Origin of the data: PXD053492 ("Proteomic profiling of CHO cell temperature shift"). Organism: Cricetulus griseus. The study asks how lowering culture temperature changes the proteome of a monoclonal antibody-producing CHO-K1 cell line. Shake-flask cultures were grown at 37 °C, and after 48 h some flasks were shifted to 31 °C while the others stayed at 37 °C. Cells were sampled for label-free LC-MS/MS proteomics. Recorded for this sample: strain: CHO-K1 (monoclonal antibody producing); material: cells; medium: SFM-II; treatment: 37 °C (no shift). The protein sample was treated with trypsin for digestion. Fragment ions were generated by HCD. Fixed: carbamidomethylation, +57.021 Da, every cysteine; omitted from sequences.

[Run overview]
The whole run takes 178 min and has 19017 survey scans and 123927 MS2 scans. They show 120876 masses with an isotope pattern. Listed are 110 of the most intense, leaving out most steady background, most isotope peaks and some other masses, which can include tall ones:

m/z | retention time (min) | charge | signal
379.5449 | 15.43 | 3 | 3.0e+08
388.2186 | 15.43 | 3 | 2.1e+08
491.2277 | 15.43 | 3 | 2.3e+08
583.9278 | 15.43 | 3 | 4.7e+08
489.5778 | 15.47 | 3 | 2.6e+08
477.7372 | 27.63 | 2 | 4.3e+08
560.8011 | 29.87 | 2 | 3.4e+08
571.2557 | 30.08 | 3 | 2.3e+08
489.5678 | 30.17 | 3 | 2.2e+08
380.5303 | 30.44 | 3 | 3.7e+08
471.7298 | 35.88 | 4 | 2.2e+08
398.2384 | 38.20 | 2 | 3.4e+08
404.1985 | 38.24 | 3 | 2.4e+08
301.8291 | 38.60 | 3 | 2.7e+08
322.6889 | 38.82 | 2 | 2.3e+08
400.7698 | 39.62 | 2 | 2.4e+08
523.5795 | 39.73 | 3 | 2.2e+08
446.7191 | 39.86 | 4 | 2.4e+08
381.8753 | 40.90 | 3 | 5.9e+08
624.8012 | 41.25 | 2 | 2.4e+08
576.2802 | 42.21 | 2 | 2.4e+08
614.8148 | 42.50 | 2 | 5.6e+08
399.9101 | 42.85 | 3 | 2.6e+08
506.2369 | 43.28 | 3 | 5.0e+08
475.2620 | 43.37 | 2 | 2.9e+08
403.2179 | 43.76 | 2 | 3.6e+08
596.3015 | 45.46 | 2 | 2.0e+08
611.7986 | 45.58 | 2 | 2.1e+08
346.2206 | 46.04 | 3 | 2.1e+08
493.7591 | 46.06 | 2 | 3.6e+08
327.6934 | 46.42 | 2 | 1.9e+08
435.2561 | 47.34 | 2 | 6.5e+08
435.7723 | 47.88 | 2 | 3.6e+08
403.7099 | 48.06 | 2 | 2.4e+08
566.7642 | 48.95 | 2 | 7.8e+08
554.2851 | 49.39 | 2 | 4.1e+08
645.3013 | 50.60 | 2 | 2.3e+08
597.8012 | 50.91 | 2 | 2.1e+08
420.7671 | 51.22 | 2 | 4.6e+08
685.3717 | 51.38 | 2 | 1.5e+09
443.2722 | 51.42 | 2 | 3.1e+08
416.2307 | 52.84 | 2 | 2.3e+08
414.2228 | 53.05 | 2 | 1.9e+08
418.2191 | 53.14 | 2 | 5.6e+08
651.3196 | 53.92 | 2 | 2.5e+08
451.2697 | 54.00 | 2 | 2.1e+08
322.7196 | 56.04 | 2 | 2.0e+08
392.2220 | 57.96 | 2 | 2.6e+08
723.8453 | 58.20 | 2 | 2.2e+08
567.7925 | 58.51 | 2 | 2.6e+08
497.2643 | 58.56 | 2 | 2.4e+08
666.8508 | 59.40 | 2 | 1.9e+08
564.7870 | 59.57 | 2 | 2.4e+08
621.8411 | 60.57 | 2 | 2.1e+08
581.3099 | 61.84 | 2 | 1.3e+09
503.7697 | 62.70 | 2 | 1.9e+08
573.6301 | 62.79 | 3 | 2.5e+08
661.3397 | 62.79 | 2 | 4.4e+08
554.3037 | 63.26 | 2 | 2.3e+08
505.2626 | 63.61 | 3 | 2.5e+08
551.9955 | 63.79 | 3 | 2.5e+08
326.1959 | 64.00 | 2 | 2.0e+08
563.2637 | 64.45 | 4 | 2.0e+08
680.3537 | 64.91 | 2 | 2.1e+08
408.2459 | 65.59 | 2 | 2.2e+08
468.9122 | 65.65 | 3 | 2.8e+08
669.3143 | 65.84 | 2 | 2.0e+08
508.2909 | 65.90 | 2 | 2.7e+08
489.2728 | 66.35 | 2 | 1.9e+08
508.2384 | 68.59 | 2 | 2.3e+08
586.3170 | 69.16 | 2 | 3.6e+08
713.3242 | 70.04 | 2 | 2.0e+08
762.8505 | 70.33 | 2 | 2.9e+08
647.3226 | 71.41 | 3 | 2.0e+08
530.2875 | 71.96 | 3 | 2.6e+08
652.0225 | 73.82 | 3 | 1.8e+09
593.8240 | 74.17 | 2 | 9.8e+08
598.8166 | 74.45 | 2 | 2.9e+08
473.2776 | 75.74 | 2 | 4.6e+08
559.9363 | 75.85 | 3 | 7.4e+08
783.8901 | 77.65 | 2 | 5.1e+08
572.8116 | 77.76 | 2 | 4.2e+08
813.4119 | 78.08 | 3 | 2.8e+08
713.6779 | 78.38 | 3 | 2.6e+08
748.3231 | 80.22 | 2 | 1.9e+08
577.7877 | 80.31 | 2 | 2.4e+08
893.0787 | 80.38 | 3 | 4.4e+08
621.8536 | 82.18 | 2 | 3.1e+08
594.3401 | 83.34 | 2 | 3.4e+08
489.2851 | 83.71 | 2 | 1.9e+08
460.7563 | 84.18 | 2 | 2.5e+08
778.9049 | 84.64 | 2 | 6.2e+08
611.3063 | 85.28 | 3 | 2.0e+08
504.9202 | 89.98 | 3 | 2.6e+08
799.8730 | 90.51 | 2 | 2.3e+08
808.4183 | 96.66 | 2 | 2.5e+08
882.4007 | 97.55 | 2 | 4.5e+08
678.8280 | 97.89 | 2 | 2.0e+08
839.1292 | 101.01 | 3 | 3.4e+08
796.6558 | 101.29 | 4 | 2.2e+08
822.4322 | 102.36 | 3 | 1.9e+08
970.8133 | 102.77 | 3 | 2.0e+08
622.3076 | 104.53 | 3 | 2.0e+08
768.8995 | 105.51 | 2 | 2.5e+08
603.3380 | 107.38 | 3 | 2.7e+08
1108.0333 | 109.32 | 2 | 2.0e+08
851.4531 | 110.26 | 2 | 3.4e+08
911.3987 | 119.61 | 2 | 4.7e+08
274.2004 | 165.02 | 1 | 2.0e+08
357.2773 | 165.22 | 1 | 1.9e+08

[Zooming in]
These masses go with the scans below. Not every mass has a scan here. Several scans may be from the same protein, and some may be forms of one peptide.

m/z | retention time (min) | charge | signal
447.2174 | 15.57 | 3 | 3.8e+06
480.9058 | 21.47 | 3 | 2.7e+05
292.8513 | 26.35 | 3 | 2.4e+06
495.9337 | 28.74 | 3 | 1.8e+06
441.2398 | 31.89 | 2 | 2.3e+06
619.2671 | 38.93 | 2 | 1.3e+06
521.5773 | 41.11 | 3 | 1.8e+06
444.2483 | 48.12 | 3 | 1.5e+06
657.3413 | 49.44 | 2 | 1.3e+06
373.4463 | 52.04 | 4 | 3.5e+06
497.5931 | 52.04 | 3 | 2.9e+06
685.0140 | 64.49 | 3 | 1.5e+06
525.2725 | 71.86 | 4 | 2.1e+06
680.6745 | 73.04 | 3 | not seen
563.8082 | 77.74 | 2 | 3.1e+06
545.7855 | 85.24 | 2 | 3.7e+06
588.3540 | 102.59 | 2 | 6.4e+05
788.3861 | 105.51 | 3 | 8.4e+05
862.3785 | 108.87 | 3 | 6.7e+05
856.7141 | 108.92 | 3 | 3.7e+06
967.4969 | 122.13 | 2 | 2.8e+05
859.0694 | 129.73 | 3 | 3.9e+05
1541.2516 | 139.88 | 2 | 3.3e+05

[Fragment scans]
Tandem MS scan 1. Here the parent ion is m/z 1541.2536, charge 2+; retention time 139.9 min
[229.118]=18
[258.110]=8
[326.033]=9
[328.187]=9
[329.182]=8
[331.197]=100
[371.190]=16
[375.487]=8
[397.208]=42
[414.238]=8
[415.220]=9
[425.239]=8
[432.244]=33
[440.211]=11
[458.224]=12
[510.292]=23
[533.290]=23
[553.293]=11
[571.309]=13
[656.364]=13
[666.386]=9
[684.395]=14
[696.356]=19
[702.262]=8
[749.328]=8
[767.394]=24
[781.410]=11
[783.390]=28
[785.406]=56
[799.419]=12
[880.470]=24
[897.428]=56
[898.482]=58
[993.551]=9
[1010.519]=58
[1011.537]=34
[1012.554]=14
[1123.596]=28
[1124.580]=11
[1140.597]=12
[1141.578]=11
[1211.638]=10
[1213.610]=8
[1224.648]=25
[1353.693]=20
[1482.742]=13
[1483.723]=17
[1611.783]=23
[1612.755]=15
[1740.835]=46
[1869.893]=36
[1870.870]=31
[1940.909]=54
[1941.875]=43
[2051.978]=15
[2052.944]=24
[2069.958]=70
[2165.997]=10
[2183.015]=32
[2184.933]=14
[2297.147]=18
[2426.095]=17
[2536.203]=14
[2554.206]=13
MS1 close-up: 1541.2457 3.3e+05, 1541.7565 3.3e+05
Top candidate: DIVSIQELIEAEEEEETLLNSYTTPSK isolated at M+1
Match probability: 0.99
Not ruled out: -
Annotation: b2 229.118, int QE 258.110, b3 328.187, int SIQ 329.182, y3 331.197, int IQE 371.190, b4-H2O 397.208, y4-H2O 414.238, b4 415.220, y4 432.244, int SIQE 458.224, b5-H2O 510.292, y5 533.290, b6 656.364, y6 696.356, b7-H2O 767.394, y7 783.390, b7 785.406, b8-H2O 880.470, y8 897.428, b8 898.482, b9-H2O 993.551, y9 1010.519, y10 1123.596, b10 1140.597, b11 1211.638, y11 1224.648, y12 1353.693, y13 1482.742, y14 1611.783, y15 1740.835, y16 1869.893, y17 1940.909, y18-NH3 2052.944, y18 2069.958, y19-NH3 2165.997, y19 2183.015, y22-NH3 2536.203

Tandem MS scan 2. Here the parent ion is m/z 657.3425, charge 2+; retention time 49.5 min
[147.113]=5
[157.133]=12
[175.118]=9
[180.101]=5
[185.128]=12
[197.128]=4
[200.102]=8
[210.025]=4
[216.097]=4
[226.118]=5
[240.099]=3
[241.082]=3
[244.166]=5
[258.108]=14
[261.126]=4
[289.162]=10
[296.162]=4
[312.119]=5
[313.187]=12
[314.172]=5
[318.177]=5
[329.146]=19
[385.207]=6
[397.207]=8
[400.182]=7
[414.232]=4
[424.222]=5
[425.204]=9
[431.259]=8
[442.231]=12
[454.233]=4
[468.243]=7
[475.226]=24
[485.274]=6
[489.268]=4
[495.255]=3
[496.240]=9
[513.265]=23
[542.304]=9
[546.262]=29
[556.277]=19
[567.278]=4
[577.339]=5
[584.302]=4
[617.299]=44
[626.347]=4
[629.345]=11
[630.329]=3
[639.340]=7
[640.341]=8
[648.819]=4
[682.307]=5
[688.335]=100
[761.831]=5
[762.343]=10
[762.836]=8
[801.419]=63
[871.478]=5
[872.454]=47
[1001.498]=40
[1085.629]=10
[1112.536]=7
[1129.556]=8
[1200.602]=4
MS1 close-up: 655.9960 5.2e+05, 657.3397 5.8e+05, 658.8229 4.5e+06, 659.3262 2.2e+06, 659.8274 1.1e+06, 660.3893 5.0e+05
Top candidate: LAQEAIAAAGEGGR
Match probability: 0.99
Not ruled out: -
Annotation: a2 157.133, y1 175.118, b2 185.128, int AQ 200.102, int QE-H2O 240.099, int QE 258.108, y3 289.162, b3-NH3 296.162, b3 313.187, int EAI 314.172, int AQE 329.146, int EAIA 385.207, int AQEA 400.182, a4 414.232, b4-H2O 424.222, b4-NH3 425.204, b4 442.231, y5 475.226, a5 485.274, b5-H2O 495.255, b5-NH3 496.240, b5 513.265, y6 546.262, y12-H2O^2 556.277, y7 617.299, b6 626.347, y8 688.335, y9 801.419, y10 872.454, y11 1001.498, y12-NH3 1112.536, y12 1129.556, y13 1200.602

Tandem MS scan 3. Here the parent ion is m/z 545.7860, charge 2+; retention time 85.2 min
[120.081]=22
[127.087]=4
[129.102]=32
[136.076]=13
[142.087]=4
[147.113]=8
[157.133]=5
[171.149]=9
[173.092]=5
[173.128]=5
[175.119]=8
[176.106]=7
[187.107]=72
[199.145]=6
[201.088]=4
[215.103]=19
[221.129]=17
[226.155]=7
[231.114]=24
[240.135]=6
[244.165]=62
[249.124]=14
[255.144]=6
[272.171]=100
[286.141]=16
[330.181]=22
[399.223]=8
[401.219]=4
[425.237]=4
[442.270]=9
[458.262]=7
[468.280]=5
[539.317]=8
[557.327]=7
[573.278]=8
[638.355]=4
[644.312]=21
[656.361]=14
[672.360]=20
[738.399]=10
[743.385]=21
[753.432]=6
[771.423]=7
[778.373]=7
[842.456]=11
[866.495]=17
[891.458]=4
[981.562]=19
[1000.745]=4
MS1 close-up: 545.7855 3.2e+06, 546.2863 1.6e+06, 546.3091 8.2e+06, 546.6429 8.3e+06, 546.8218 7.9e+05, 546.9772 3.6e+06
Top candidate: FTVVAWDPR
Match probability: 0.99
Not ruled out: -
Annotation: Imm-F 120.081, y1 175.119, a2 221.129, b2-H2O 231.114, b2 249.124, y2-NH3 255.144, y2 272.171, b3-H2O 330.181, y4 573.278, y5 644.312, y6 743.385, y7 842.456
Likely co-fragmented peptide: DVAIKEPLVDVVDPK, charge 3, m/z 546.31; its peaks: y1 147.113, b2 215.103, y2 244.165, b3 286.141, b4 399.223, y4 458.262, y5 557.327, b6 656.361, y6 672.360, y7 771.423, b8 866.495, y9 981.562

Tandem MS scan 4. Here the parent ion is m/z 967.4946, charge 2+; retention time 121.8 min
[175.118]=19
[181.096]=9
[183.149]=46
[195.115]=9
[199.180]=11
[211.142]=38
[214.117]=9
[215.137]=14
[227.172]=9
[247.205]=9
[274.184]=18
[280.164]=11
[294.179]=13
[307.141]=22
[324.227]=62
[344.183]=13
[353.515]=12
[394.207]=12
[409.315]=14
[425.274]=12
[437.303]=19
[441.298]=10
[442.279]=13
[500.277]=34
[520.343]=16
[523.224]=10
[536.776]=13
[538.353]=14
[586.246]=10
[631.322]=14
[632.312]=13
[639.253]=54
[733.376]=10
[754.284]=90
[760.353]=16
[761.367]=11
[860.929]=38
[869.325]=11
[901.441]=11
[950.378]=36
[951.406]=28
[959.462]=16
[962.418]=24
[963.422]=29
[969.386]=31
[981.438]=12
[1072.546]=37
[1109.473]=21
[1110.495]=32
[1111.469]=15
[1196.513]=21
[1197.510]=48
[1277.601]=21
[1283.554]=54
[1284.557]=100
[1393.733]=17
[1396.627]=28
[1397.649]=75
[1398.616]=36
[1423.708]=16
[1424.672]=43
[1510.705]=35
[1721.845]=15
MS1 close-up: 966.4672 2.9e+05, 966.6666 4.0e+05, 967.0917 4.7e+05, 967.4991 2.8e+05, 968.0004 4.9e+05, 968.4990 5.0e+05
Top candidate: LTPLLLSSFSDEMPEVR
Match probability: 0.99
Not ruled out: -
Annotation: y1 175.118, b2 215.137, y2 274.184, b3-H2O 294.179, int PLL 324.227, b4 425.274, y4 500.277, b5-H2O 520.343, b5 538.353, y5 631.322, y6 760.353, y8 962.418, y8 isotope 963.422, y9 1109.473, y10 1196.513, y11 1283.554, y12 1396.627

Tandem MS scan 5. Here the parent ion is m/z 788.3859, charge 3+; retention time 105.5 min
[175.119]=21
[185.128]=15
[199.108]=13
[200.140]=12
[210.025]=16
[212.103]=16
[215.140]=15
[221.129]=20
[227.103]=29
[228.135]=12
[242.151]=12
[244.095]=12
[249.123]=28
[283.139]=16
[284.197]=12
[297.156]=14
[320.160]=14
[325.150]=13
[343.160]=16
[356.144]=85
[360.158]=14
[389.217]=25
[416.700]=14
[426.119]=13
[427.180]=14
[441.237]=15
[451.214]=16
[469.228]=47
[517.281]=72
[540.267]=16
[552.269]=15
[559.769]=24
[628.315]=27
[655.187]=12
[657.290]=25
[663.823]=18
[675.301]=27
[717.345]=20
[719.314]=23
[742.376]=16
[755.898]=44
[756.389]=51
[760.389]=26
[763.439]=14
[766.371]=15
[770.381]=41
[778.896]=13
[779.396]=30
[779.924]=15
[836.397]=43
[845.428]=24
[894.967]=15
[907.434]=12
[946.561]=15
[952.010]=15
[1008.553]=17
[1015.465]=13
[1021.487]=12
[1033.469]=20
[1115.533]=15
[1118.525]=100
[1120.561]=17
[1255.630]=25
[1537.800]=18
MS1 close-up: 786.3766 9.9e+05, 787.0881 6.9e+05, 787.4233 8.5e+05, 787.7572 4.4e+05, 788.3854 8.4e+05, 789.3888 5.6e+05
Top candidate: QAAGNYNLSNVLPNAPDMAQFK
Match probability: 0.90
Not ruled out: -
Annotation: y10^2 559.769, b7 719.314, y14^2 766.371, y7 836.397, y8 907.434, b10-H2O 1015.465, y9 1021.487, b10 1033.469, y10 1118.525

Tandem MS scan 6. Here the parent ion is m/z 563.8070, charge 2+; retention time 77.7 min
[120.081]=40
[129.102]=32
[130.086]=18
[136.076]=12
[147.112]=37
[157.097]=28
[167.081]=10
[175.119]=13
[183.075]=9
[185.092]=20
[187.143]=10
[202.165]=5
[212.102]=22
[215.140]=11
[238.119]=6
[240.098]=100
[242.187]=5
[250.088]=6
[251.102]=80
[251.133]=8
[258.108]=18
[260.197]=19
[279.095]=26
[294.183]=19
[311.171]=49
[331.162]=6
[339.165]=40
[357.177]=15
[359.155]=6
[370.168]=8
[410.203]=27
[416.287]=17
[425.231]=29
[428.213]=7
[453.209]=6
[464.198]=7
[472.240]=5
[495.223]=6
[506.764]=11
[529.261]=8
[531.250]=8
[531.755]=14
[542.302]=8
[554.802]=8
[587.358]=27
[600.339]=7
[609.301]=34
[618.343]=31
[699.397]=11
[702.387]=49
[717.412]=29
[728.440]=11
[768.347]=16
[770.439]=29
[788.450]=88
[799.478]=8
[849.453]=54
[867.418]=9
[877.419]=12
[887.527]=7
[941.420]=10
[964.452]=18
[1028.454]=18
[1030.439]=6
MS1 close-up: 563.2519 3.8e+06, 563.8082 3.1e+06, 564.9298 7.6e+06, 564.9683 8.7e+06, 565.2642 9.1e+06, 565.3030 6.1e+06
Top candidate: SPGPAETVQLK
Match probability: 0.98
Not ruled out: -
Annotation: y1-H2O 129.102, y1-NH3 130.086, y1 147.112, a2 157.097, b2-H2O 167.081, b2 185.092, y2-H2O 242.187, y2 260.197, a4 311.171, b4 339.165, b5 410.203, parent-H2O^2 554.802, y6-H2O 699.397, y6 717.412, y7-H2O 770.439, y7 788.450, b9 867.418

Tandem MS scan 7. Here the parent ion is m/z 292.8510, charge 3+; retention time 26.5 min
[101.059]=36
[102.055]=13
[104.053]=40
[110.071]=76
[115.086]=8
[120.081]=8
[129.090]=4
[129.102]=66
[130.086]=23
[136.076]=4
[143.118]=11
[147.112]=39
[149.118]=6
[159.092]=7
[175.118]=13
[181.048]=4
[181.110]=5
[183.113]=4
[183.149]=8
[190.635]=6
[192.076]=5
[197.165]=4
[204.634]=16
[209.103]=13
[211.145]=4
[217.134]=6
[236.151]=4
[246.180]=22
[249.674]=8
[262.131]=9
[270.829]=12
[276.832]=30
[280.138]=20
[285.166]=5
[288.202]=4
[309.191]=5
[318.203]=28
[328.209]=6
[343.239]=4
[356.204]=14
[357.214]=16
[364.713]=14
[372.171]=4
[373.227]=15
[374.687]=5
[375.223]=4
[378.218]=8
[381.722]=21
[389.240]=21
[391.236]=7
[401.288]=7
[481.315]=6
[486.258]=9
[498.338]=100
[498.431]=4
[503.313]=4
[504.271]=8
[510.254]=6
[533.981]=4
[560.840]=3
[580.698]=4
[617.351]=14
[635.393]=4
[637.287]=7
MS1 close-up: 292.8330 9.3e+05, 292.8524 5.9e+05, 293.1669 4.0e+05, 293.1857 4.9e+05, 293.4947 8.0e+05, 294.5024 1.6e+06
Top candidate: VAAHPILR
Match probability: 0.99
Not ruled out: -
Annotation: Imm-H 110.071, a2 143.118, y1 175.118, y6^3 236.151, y4^2 249.674, int AAH 280.138, y2 288.202, y5^2 318.203, y7^2 389.240, y3 401.288, y4-NH3 481.315, y4 498.338, y5 635.393

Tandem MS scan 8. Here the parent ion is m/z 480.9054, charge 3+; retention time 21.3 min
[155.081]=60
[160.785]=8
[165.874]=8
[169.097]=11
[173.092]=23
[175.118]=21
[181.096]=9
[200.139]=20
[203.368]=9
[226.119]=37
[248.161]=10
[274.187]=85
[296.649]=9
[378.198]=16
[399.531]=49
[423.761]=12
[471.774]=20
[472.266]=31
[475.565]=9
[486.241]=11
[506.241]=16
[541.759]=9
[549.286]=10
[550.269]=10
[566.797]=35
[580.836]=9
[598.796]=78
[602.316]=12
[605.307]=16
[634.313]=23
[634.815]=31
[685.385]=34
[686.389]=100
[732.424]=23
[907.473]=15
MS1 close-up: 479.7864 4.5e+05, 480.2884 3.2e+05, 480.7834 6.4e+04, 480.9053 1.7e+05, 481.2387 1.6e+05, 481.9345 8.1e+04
Top candidate: no peptide assigned

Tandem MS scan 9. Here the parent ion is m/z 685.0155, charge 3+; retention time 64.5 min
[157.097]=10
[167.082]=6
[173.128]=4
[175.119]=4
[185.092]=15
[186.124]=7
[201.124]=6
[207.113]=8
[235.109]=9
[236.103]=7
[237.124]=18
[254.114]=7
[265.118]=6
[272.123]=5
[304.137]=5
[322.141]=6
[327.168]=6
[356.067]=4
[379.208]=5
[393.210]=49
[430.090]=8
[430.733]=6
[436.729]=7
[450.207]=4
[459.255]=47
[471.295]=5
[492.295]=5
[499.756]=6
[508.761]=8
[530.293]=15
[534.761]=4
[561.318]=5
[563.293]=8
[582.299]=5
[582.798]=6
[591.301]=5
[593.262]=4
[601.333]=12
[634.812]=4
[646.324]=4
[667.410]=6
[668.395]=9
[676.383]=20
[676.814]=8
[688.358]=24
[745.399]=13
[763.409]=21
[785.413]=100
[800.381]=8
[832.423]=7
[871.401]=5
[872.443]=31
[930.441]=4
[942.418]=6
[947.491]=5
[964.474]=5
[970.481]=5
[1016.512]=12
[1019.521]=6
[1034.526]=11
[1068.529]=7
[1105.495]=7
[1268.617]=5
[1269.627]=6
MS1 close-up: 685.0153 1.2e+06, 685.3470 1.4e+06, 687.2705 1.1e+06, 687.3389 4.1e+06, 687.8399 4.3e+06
Top candidate: SPHQLLSPSSFSPSAAPSQK
Match probability: 0.99
Not ruled out: -
Annotation: a2 157.097, b2-H2O 167.082, int LS-CO 173.128, b2 185.092, int LS 201.124, int SF-CO 207.113, int SF 235.109, int SPS-H2O 254.114, int SPS 272.123, b3-H2O 304.137, int SSF 322.141, int PSAA 327.168, int HQL 379.208, y8^2 393.210, b8^2 430.733, y9^2 436.729, b4 450.207, y4 459.255, int HQLL 492.295, b10-H2O^2 508.761, y5 530.293, b5 563.293, b11-H2O^2 582.299, b11-H2O^2 isotope 582.798, b11^2 591.301, y6 601.333, b12^2 634.812, b6 676.383, y7 688.358, b7-H2O 745.399, b7 763.409, y8 785.413, y9 872.443, b9 947.491, b10-H2O 1016.512, y10 1019.521, b10 1034.526, b12 1268.617, b12 isotope 1269.627

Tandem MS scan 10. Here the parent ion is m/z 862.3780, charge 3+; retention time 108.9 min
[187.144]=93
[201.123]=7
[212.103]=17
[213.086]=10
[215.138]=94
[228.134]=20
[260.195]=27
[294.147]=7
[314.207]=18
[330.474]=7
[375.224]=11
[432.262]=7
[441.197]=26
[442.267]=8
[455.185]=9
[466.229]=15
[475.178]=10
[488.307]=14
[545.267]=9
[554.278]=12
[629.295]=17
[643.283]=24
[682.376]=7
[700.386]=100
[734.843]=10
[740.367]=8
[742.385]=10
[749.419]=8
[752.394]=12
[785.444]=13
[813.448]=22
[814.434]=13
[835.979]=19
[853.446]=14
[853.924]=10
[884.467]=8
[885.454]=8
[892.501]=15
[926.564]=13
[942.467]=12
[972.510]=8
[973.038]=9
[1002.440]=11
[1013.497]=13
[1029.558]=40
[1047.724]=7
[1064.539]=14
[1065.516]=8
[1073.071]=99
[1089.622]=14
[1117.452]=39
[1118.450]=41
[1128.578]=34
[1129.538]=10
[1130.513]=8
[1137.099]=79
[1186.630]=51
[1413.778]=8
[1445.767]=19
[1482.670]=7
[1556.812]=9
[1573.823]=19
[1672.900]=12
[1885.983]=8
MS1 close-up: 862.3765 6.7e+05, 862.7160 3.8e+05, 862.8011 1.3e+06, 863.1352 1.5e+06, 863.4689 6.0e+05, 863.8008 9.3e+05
Top candidate: GSVHDFPDFDPNQDAEALYTAM(+15.99)K isolated at M+1
Match probability: 0.55
Not ruled out: GSVHDFPDFDPN(+0.98)QDAEALYTAM(+15.99)K (confidence 0.25); GSVHDFPDFDPNQ(+0.98)DAEALYTAM(+15.99)K (confidence 0.05)
Either deamidation, or the instrument picked a heavier isotope.
Annotation under the best match: y2 294.147, y4 466.229, y5 629.295, b6 643.283, y6 742.385, y7-CH4SO 749.419, y8 942.467, b9 1002.440, y9 1013.497, b10 1117.452, b10 isotope 1118.450

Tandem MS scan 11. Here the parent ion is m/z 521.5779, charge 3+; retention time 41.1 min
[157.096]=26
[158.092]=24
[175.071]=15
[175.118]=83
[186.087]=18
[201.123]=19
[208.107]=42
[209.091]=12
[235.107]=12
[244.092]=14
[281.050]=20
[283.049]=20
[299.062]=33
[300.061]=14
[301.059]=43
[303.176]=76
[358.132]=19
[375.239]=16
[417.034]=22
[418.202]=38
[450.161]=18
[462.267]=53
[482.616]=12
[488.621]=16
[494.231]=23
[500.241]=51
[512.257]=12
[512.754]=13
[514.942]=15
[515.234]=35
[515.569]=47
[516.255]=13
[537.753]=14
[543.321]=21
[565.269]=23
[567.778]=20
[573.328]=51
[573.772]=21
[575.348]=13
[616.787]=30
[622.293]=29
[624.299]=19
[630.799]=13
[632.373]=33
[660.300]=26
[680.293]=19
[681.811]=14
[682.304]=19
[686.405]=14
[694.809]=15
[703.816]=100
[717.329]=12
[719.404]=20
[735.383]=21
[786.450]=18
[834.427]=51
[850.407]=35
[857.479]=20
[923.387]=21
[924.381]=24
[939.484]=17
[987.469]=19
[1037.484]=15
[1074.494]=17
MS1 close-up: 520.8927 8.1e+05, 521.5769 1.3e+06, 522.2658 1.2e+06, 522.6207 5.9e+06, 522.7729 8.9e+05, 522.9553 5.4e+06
Top candidate: GVSSSASHDISCSLR
Match probability: 0.98
Not ruled out: -
Annotation: b2 157.096, y1-NH3 158.092, y1 175.118, y3 375.239, y8^2 494.231, parent-H2O^3 515.569, y9^2 537.753, y11^2 616.787, y5 622.293, y12^2 660.300, b14^2 694.809, y13^2 703.816, y6 735.383, y7 850.407, y8 987.469, y9 1074.494

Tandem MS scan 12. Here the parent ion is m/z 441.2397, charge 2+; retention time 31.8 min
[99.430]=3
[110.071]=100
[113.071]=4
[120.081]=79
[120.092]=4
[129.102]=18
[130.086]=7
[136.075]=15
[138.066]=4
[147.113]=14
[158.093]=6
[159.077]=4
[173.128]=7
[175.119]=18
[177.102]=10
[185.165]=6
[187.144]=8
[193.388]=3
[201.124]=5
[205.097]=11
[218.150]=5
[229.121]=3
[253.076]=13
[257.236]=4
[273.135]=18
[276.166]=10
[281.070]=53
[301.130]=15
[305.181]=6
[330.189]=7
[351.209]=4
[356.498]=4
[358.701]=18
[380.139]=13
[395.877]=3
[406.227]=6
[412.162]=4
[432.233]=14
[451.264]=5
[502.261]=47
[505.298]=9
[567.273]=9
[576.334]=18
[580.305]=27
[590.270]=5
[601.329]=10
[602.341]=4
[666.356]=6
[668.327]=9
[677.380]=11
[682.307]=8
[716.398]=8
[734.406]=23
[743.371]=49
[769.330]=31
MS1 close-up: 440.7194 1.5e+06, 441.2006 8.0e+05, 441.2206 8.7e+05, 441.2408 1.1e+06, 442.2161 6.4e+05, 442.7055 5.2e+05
Top candidate: FGTAVTSAK
Match probability: 0.99
Not ruled out: -
Annotation: Imm-F 120.081, y1-H2O 129.102, y1-NH3 130.086, y1 147.113, a2 177.102, y2-NH3 201.124, b2 205.097, y2 218.150, y3 305.181, y7-H2O^2 330.189, y8-H2O^2 358.701, y4 406.227, parent-H2O^2 432.233, y5 505.298, y6 576.334, y7 677.380, y8-H2O 716.398, y8 734.406

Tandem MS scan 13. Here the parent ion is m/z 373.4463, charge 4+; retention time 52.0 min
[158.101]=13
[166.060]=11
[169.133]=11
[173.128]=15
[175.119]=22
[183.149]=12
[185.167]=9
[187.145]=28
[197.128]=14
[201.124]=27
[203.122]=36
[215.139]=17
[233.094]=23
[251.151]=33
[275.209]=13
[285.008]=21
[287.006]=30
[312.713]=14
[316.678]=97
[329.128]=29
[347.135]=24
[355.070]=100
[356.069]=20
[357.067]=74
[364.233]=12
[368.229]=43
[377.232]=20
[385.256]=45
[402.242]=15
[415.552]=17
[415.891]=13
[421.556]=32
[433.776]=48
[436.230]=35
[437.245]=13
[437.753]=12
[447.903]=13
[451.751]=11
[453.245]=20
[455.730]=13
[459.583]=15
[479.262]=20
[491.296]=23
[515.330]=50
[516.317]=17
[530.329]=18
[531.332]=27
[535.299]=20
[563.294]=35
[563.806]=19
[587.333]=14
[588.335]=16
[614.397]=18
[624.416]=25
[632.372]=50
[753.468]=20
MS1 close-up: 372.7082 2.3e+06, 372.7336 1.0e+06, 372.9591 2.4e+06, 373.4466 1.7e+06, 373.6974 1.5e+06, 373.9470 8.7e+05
Top candidate: MTNYDIEHVIKK
Match probability: 0.99
Not ruled out: -
Annotation: b2 233.094, y2 275.209, y5^2 312.713, b3-H2O 329.128, b3 347.135, y6-H2O^2 368.229, y6^2 377.232, y7^2 433.776, int IEHV 479.262, y8^2 491.296, y9-H2O^2 563.806, y5 624.416, y6 753.468

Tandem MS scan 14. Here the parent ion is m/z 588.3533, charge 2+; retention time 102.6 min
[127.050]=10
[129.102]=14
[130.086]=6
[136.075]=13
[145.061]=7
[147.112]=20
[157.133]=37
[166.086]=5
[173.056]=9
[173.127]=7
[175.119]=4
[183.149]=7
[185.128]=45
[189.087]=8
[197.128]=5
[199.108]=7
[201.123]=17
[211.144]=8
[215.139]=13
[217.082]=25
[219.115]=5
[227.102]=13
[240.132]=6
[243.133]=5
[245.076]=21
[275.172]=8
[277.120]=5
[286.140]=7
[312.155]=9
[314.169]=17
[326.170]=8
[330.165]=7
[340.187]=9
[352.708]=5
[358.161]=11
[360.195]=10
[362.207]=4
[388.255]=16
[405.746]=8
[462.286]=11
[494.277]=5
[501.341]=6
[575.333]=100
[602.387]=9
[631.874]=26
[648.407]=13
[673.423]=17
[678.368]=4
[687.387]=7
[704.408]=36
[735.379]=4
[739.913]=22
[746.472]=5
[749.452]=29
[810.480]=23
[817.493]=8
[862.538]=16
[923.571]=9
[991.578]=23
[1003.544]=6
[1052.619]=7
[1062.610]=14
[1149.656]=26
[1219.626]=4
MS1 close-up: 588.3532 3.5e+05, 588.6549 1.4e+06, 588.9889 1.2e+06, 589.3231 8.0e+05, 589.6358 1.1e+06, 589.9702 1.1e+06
Top candidate: LAELTFLLQK
Match probability: 0.99
Not ruled out: -
Annotation: y1-H2O 129.102, y1-NH3 130.086, y1 147.112, a2 157.133, b2 185.128, y2 275.172, b3 314.169, int LTF 362.207, y3 388.255, y4 501.341, y5 648.407, y6 749.452, y7 862.538, y8 991.578, y9 1062.610
Likely co-fragmented peptide: GDLSELPELHALTAGLK, charge 3, m/z 588.66; its peaks: b2 173.056, b3 286.140, y6 602.387, y7 673.423, y8 810.480, y9 923.571, y11 1149.656

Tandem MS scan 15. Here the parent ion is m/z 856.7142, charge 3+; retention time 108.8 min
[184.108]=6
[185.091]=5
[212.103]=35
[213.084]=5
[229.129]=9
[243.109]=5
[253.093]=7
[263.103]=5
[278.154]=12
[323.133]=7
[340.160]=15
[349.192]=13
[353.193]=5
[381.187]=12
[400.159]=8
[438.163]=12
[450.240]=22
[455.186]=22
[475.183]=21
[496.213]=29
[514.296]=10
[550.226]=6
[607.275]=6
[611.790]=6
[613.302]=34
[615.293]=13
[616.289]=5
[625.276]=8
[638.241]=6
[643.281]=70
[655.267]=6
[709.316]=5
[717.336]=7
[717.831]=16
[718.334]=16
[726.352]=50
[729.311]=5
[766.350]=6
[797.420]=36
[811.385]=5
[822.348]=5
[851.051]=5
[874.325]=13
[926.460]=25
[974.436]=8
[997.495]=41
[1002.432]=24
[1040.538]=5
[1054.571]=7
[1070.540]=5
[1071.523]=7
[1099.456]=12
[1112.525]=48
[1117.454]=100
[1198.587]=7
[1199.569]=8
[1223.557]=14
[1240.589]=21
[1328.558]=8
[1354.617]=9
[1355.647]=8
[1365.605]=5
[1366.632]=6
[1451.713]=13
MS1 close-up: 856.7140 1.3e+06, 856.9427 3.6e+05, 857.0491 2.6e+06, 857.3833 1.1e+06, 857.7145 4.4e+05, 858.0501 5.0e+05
Top candidate: GSVHDFPDFDPNQDAEALYTAMK
Match probability: 0.99
Not ruled out: -
Annotation: int PN-CO 184.108, int PN 212.103, int NQ 243.109, int HD 253.093, int DF 263.103, y2 278.154, int PNQ 340.160, y3 349.192, a4 353.193, b4 381.187, int HDF 400.159, y4 450.240, int DPNQ 455.186, int DFPD 475.183, b5 496.213, b10-H2O^2 550.226, y11-H2O^2 611.790, y5 613.302, b6-H2O 625.276, b6 643.281, int PNQDAE 655.267, y13-H2O^2 717.336, y13-NH3^2 717.831, y13-NH3^2 isotope 718.334, y13^2 726.352, y7 797.420, parent-NH3^3 851.051, y8 926.460, a9 974.436, y9 997.495, b9 1002.432, b10-H2O 1099.456, y10 1112.525, b10 1117.454, y11-NH3 1223.557, y11 1240.589, b12 1328.558, y12 1354.617

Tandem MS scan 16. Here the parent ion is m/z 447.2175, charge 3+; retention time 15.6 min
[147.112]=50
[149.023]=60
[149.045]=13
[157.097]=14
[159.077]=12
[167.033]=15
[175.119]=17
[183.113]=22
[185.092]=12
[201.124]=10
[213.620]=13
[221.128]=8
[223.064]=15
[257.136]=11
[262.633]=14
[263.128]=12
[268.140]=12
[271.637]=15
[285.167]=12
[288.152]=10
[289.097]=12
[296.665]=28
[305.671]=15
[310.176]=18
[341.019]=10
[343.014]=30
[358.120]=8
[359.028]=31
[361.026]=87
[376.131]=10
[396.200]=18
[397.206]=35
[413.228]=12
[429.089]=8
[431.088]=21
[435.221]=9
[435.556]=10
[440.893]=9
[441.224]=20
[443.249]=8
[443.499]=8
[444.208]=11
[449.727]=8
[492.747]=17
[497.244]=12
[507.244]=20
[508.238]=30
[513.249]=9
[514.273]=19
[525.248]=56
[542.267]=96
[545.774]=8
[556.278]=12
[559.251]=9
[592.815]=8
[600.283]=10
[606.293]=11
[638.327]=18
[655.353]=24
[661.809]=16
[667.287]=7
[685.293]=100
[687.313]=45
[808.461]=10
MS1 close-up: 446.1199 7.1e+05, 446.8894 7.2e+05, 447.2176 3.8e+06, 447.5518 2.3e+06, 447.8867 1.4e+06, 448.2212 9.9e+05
Top candidate: QRQEICQSYK
Match probability: 0.99
Not ruled out: -
Annotation: y1 147.112, b4-H2O^2 262.633, b4-NH3^2 263.128, b2-NH3 268.140, b4^2 271.637, b2 285.167, int CQ 289.097, y2 310.176, b3-NH3 396.200, y3 397.206, b3 413.228, y4-NH3 508.238, a4 514.273, b4 542.267, y9^2 606.293, b5-NH3 638.327, b5 655.353, y5-H2O 667.287, y5 685.293

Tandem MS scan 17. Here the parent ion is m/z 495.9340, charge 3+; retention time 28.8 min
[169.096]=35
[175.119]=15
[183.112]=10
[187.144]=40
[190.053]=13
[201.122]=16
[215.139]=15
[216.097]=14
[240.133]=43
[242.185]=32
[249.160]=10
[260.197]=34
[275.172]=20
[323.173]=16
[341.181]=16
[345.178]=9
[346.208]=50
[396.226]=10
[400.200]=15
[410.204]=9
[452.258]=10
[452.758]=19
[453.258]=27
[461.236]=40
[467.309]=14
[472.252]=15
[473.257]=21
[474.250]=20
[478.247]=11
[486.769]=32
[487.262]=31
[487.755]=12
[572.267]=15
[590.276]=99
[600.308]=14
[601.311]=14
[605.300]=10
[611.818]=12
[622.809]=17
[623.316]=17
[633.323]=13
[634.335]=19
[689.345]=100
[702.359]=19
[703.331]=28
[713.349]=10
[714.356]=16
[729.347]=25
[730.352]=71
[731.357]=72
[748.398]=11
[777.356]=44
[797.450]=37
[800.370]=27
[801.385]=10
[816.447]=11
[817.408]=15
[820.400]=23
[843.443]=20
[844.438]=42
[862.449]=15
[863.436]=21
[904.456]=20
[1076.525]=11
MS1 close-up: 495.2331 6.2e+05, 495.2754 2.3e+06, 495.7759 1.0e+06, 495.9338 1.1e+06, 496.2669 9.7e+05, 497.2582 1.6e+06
Top candidate: IKPAATSQVEDAGAK
Match probability: 0.99
Not ruled out: -
Annotation: y2-NH3 201.122, int PAA 240.133, b2 242.185, y3 275.172, int PAAT 341.181, y7^2 345.178, y4 346.208, y8-H2O^2 400.200, y5 461.236, y6-H2O 572.267, y6 590.276, y13^2 622.809, y13^2 isotope 623.316, y7 689.345, b8 797.450, y8-NH3 800.370, y8 817.408, y11 1076.525

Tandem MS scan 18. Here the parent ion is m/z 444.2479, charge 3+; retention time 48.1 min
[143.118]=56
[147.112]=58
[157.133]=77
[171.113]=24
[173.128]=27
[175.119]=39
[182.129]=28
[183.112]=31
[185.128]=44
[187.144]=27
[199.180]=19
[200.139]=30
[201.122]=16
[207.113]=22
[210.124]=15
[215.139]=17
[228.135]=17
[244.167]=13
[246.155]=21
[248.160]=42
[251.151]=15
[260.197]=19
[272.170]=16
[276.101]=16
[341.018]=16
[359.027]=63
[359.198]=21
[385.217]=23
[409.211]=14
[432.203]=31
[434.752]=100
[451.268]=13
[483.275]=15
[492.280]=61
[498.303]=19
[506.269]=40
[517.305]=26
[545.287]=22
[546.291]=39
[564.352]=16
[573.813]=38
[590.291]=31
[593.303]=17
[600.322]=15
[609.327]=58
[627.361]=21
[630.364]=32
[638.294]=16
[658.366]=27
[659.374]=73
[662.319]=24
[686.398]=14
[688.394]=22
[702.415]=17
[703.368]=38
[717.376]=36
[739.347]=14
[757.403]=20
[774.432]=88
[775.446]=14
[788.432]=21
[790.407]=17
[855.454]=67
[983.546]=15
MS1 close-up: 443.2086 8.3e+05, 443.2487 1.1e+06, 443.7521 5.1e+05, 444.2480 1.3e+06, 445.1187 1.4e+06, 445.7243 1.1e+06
Top candidate: LAYKDLEIHTK
Match probability: 0.99
Not ruled out: -
Annotation: y1 147.112, a2 157.133, b2 185.128, y2 248.160, y3 385.217, y8-H2O^2 483.275, y8^2 492.280, y4 498.303, y9^2 573.813, y10-H2O^2 600.322, y10^2 609.327, y7 855.454, y8 983.546

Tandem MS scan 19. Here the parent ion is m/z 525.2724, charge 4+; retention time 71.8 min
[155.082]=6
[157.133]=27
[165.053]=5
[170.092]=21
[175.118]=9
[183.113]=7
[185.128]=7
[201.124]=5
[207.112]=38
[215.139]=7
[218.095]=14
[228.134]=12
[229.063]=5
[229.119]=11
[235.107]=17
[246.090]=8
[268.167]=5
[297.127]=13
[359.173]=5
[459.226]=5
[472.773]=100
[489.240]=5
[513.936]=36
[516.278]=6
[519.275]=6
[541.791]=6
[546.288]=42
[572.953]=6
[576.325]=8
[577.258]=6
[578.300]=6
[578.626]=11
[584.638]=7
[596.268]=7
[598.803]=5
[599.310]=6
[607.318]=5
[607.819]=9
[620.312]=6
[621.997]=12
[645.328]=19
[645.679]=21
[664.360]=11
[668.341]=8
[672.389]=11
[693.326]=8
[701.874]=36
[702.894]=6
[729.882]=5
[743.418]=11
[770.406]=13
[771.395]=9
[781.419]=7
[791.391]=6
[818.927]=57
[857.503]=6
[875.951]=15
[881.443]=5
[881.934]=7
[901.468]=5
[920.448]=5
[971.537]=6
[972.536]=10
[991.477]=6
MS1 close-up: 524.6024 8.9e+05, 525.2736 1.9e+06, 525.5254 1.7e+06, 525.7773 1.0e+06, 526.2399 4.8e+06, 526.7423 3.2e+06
Top candidate: YAINPHLTEDQRFPQLR
Match probability: 0.99
Not ruled out: -
Annotation: int AI-CO 157.133, y1 175.118, int AI 185.128, a2 207.112, int LT 215.139, int IN 228.134, b2 235.107, y7^2 472.773, y12^3 513.936, y13^3 546.288, y15^3 621.997, y10^2 645.328, y16^3 645.679, y11^2 701.874, y12^2 770.406, y13^2 818.927, y14^2 875.951

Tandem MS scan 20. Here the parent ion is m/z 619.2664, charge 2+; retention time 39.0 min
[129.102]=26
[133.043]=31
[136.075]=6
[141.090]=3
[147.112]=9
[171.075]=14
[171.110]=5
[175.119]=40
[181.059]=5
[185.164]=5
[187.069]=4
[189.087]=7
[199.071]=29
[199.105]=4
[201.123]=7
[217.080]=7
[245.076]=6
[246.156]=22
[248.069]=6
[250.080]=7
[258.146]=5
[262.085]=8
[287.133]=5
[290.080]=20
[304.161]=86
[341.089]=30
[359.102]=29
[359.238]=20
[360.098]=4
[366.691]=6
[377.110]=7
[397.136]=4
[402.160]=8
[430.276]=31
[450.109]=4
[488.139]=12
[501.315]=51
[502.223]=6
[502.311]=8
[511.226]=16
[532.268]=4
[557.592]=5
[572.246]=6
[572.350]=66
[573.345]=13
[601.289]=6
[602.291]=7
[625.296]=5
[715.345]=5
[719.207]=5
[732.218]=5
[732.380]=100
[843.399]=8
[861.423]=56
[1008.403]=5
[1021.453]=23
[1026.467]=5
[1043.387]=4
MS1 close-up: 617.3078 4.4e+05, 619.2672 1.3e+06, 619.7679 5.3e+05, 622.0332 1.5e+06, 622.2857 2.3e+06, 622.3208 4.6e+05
Top candidate: ESCECAAALAR
Match probability: 0.99
Not ruled out: -
Annotation: Imm-C(cam) 133.043, y1 175.119, a2 189.087, b2-H2O 199.071, b2 217.080, y2 246.156, int SC 248.069, int CE-CO 262.085, int CE 290.080, b3-H2O 359.102, y3 359.238, y7^2 366.691, b3 377.110, y4 430.276, int CEC 450.109, b4-H2O 488.139, y5 501.315, y9-H2O^2 502.223, y9^2 511.226, y6 572.350, y7-NH3 715.345, b6-H2O 719.207, y7 732.380, y8 861.423, y9 1021.453

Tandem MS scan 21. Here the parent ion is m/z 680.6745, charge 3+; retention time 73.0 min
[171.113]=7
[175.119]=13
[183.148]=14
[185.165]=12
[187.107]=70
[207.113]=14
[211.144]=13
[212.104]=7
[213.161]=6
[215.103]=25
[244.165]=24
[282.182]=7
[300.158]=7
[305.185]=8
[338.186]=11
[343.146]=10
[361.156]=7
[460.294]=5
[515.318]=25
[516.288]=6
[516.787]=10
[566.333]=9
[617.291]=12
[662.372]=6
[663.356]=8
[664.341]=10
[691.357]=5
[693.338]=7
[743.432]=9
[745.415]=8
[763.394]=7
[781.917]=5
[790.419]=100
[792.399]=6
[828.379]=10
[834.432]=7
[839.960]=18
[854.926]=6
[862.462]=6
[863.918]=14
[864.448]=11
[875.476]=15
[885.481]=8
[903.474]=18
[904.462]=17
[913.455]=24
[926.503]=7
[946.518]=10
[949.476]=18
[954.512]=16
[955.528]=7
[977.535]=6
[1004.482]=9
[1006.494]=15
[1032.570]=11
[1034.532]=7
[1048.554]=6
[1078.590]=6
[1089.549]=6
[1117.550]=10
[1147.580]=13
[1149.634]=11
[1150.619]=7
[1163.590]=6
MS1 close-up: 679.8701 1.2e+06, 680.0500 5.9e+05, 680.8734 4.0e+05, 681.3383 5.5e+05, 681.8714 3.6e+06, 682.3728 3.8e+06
Top candidate: DVVGQHLQEMGTTEPLSAK
Match probability: 0.90
Not ruled out: -
Annotation: a2 187.107, b2 215.103, y3 305.185, y5 515.318, y7 745.415, y16-H2O^2 854.926, y16^2 863.918, y9-H2O 885.481, y9 903.474, y17-H2O^2 904.462, y17^2 913.455, b9 1006.494, y10 1034.532

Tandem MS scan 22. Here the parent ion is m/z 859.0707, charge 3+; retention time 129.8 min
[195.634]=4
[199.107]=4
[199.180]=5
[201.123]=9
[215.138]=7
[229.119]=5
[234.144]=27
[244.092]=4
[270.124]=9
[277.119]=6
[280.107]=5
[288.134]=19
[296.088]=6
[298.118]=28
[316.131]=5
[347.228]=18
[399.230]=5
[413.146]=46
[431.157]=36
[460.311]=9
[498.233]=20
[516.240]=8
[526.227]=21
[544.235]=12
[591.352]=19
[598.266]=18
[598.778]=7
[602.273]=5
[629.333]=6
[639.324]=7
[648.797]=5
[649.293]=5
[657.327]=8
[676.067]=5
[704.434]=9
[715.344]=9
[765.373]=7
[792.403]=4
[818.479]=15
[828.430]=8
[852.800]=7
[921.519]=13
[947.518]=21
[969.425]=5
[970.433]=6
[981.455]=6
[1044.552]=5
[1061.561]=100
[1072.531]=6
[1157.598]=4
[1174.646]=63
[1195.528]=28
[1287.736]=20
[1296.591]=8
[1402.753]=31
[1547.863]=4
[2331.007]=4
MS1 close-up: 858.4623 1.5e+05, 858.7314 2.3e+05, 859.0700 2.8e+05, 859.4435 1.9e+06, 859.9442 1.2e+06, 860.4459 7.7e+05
Top candidate: ELFEFVTDPSITPENMDGYLEK isolated at M+1
Match probability: 0.60
Not ruled out: something else (confidence 0.40)
Annotation: a2 215.138, y10^2 598.266, y11^2 648.797, y11^2 isotope 649.293, b6 765.373, y8 969.425, y8 isotope 970.433, b8 981.455, y10 1195.528, y11 1296.591

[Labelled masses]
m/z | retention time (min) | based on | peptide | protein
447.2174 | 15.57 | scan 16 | QRQEICQSYK | Anxa6
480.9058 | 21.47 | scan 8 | unlabelled | -
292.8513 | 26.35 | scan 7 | VAAHPILR | Sorting nexin (A0A8C2QIW3)
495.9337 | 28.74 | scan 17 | IKPAATSQVEDAGAK | Znf512
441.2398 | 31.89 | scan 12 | FGTAVTSAK | Bphl
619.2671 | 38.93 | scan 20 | ESCECAAALAR | SUN domain-containing protein 1 isoform 1 (A0A061I791)
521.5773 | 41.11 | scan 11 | GVSSSASHDISCSLR | SUN domain-containing protein 1 isoform 1 (A0A061I791)
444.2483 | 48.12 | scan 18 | LAYKDLEIHTK | Arfgap3
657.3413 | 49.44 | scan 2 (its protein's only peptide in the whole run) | LAQEAIAAAGEGGR | EEF1AKMT1 (rests on one peptide)
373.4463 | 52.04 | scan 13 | MTNYDIEHVIKK | Anxa6
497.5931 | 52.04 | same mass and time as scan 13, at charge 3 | MTNYDIEHVIKK | Anxa6
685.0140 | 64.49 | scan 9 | SPHQLLSPSSFSPSAAPSQK | Pola2
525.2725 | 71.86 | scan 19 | YAINPHLTEDQRFPQLR | RNA-binding protein NOB1 (A0A8C2LNC0)
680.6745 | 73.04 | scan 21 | DVVGQHLQEMGTTEPLSAK | SUN domain-containing protein 1 isoform 1 (A0A061I791)
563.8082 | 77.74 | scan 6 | SPGPAETVQLK | Slc7a6
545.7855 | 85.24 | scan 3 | FTVVAWDPR | Bphl
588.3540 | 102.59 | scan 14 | LAELTFLLQK | SUN domain-containing protein 1 isoform 1 (A0A061I791)
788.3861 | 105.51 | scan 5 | QAAGNYNLSNVLPNAPDMAQFK | Arfgap3
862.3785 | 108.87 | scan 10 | GSVHDFPDFDPNQDAEALYTAM(+15.99)K isolated at M+1 (uncertain) | Anxa6
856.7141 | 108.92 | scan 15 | GSVHDFPDFDPNQDAEALYTAMK | Anxa6
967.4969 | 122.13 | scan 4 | LTPLLLSSFSDEMPEVR | SUN domain-containing protein 1 isoform 1 (A0A061I791)
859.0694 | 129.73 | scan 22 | ELFEFVTDPSITPENMDGYLEK isolated at M+1 (uncertain) | Serine/threonine-protein kinase RIO1 (G3HD94), if the peptide is right
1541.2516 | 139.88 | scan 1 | DIVSIQELIEAEEEEETLLNSYTTPSK isolated at M+1 | Pola2

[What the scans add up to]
- Scans 1 and 9: 2 peptides of DNA polymerase alpha subunit B (Pola2, G3IIW2). These scans cover residues 92-118 and 141-160 of its 600 residues.
- Scans 3 and 12: 2 peptides of Biphenyl hydrolase like (Bphl, G3IEG5). These scans cover residues 35-43 and 89-97 of its 291 residues.
- Scans 4, 11, 14, 20 and 21: 5 peptides of SUN domain-containing protein 1 isoform 1 (H671_4g13330, A0A061I791). These scans cover residues 54-64, 155-171, 876-890, 1274-1283 and 1304-1322 of its 1679 residues.
- Scans 5 and 18: 2 peptides of ADP-ribosylation factor GTPase-activating protein 3 (Arfgap3, G3HXT1). These scans cover residues 277-287 and 469-490 of its 517 residues.
- Scans 10, 13, 15 and 16: 3 peptides of Annexin (Anxa6, A0A8C2LS71). These scans cover residues 12-34, 54-63 and 569-580 of its 673 residues.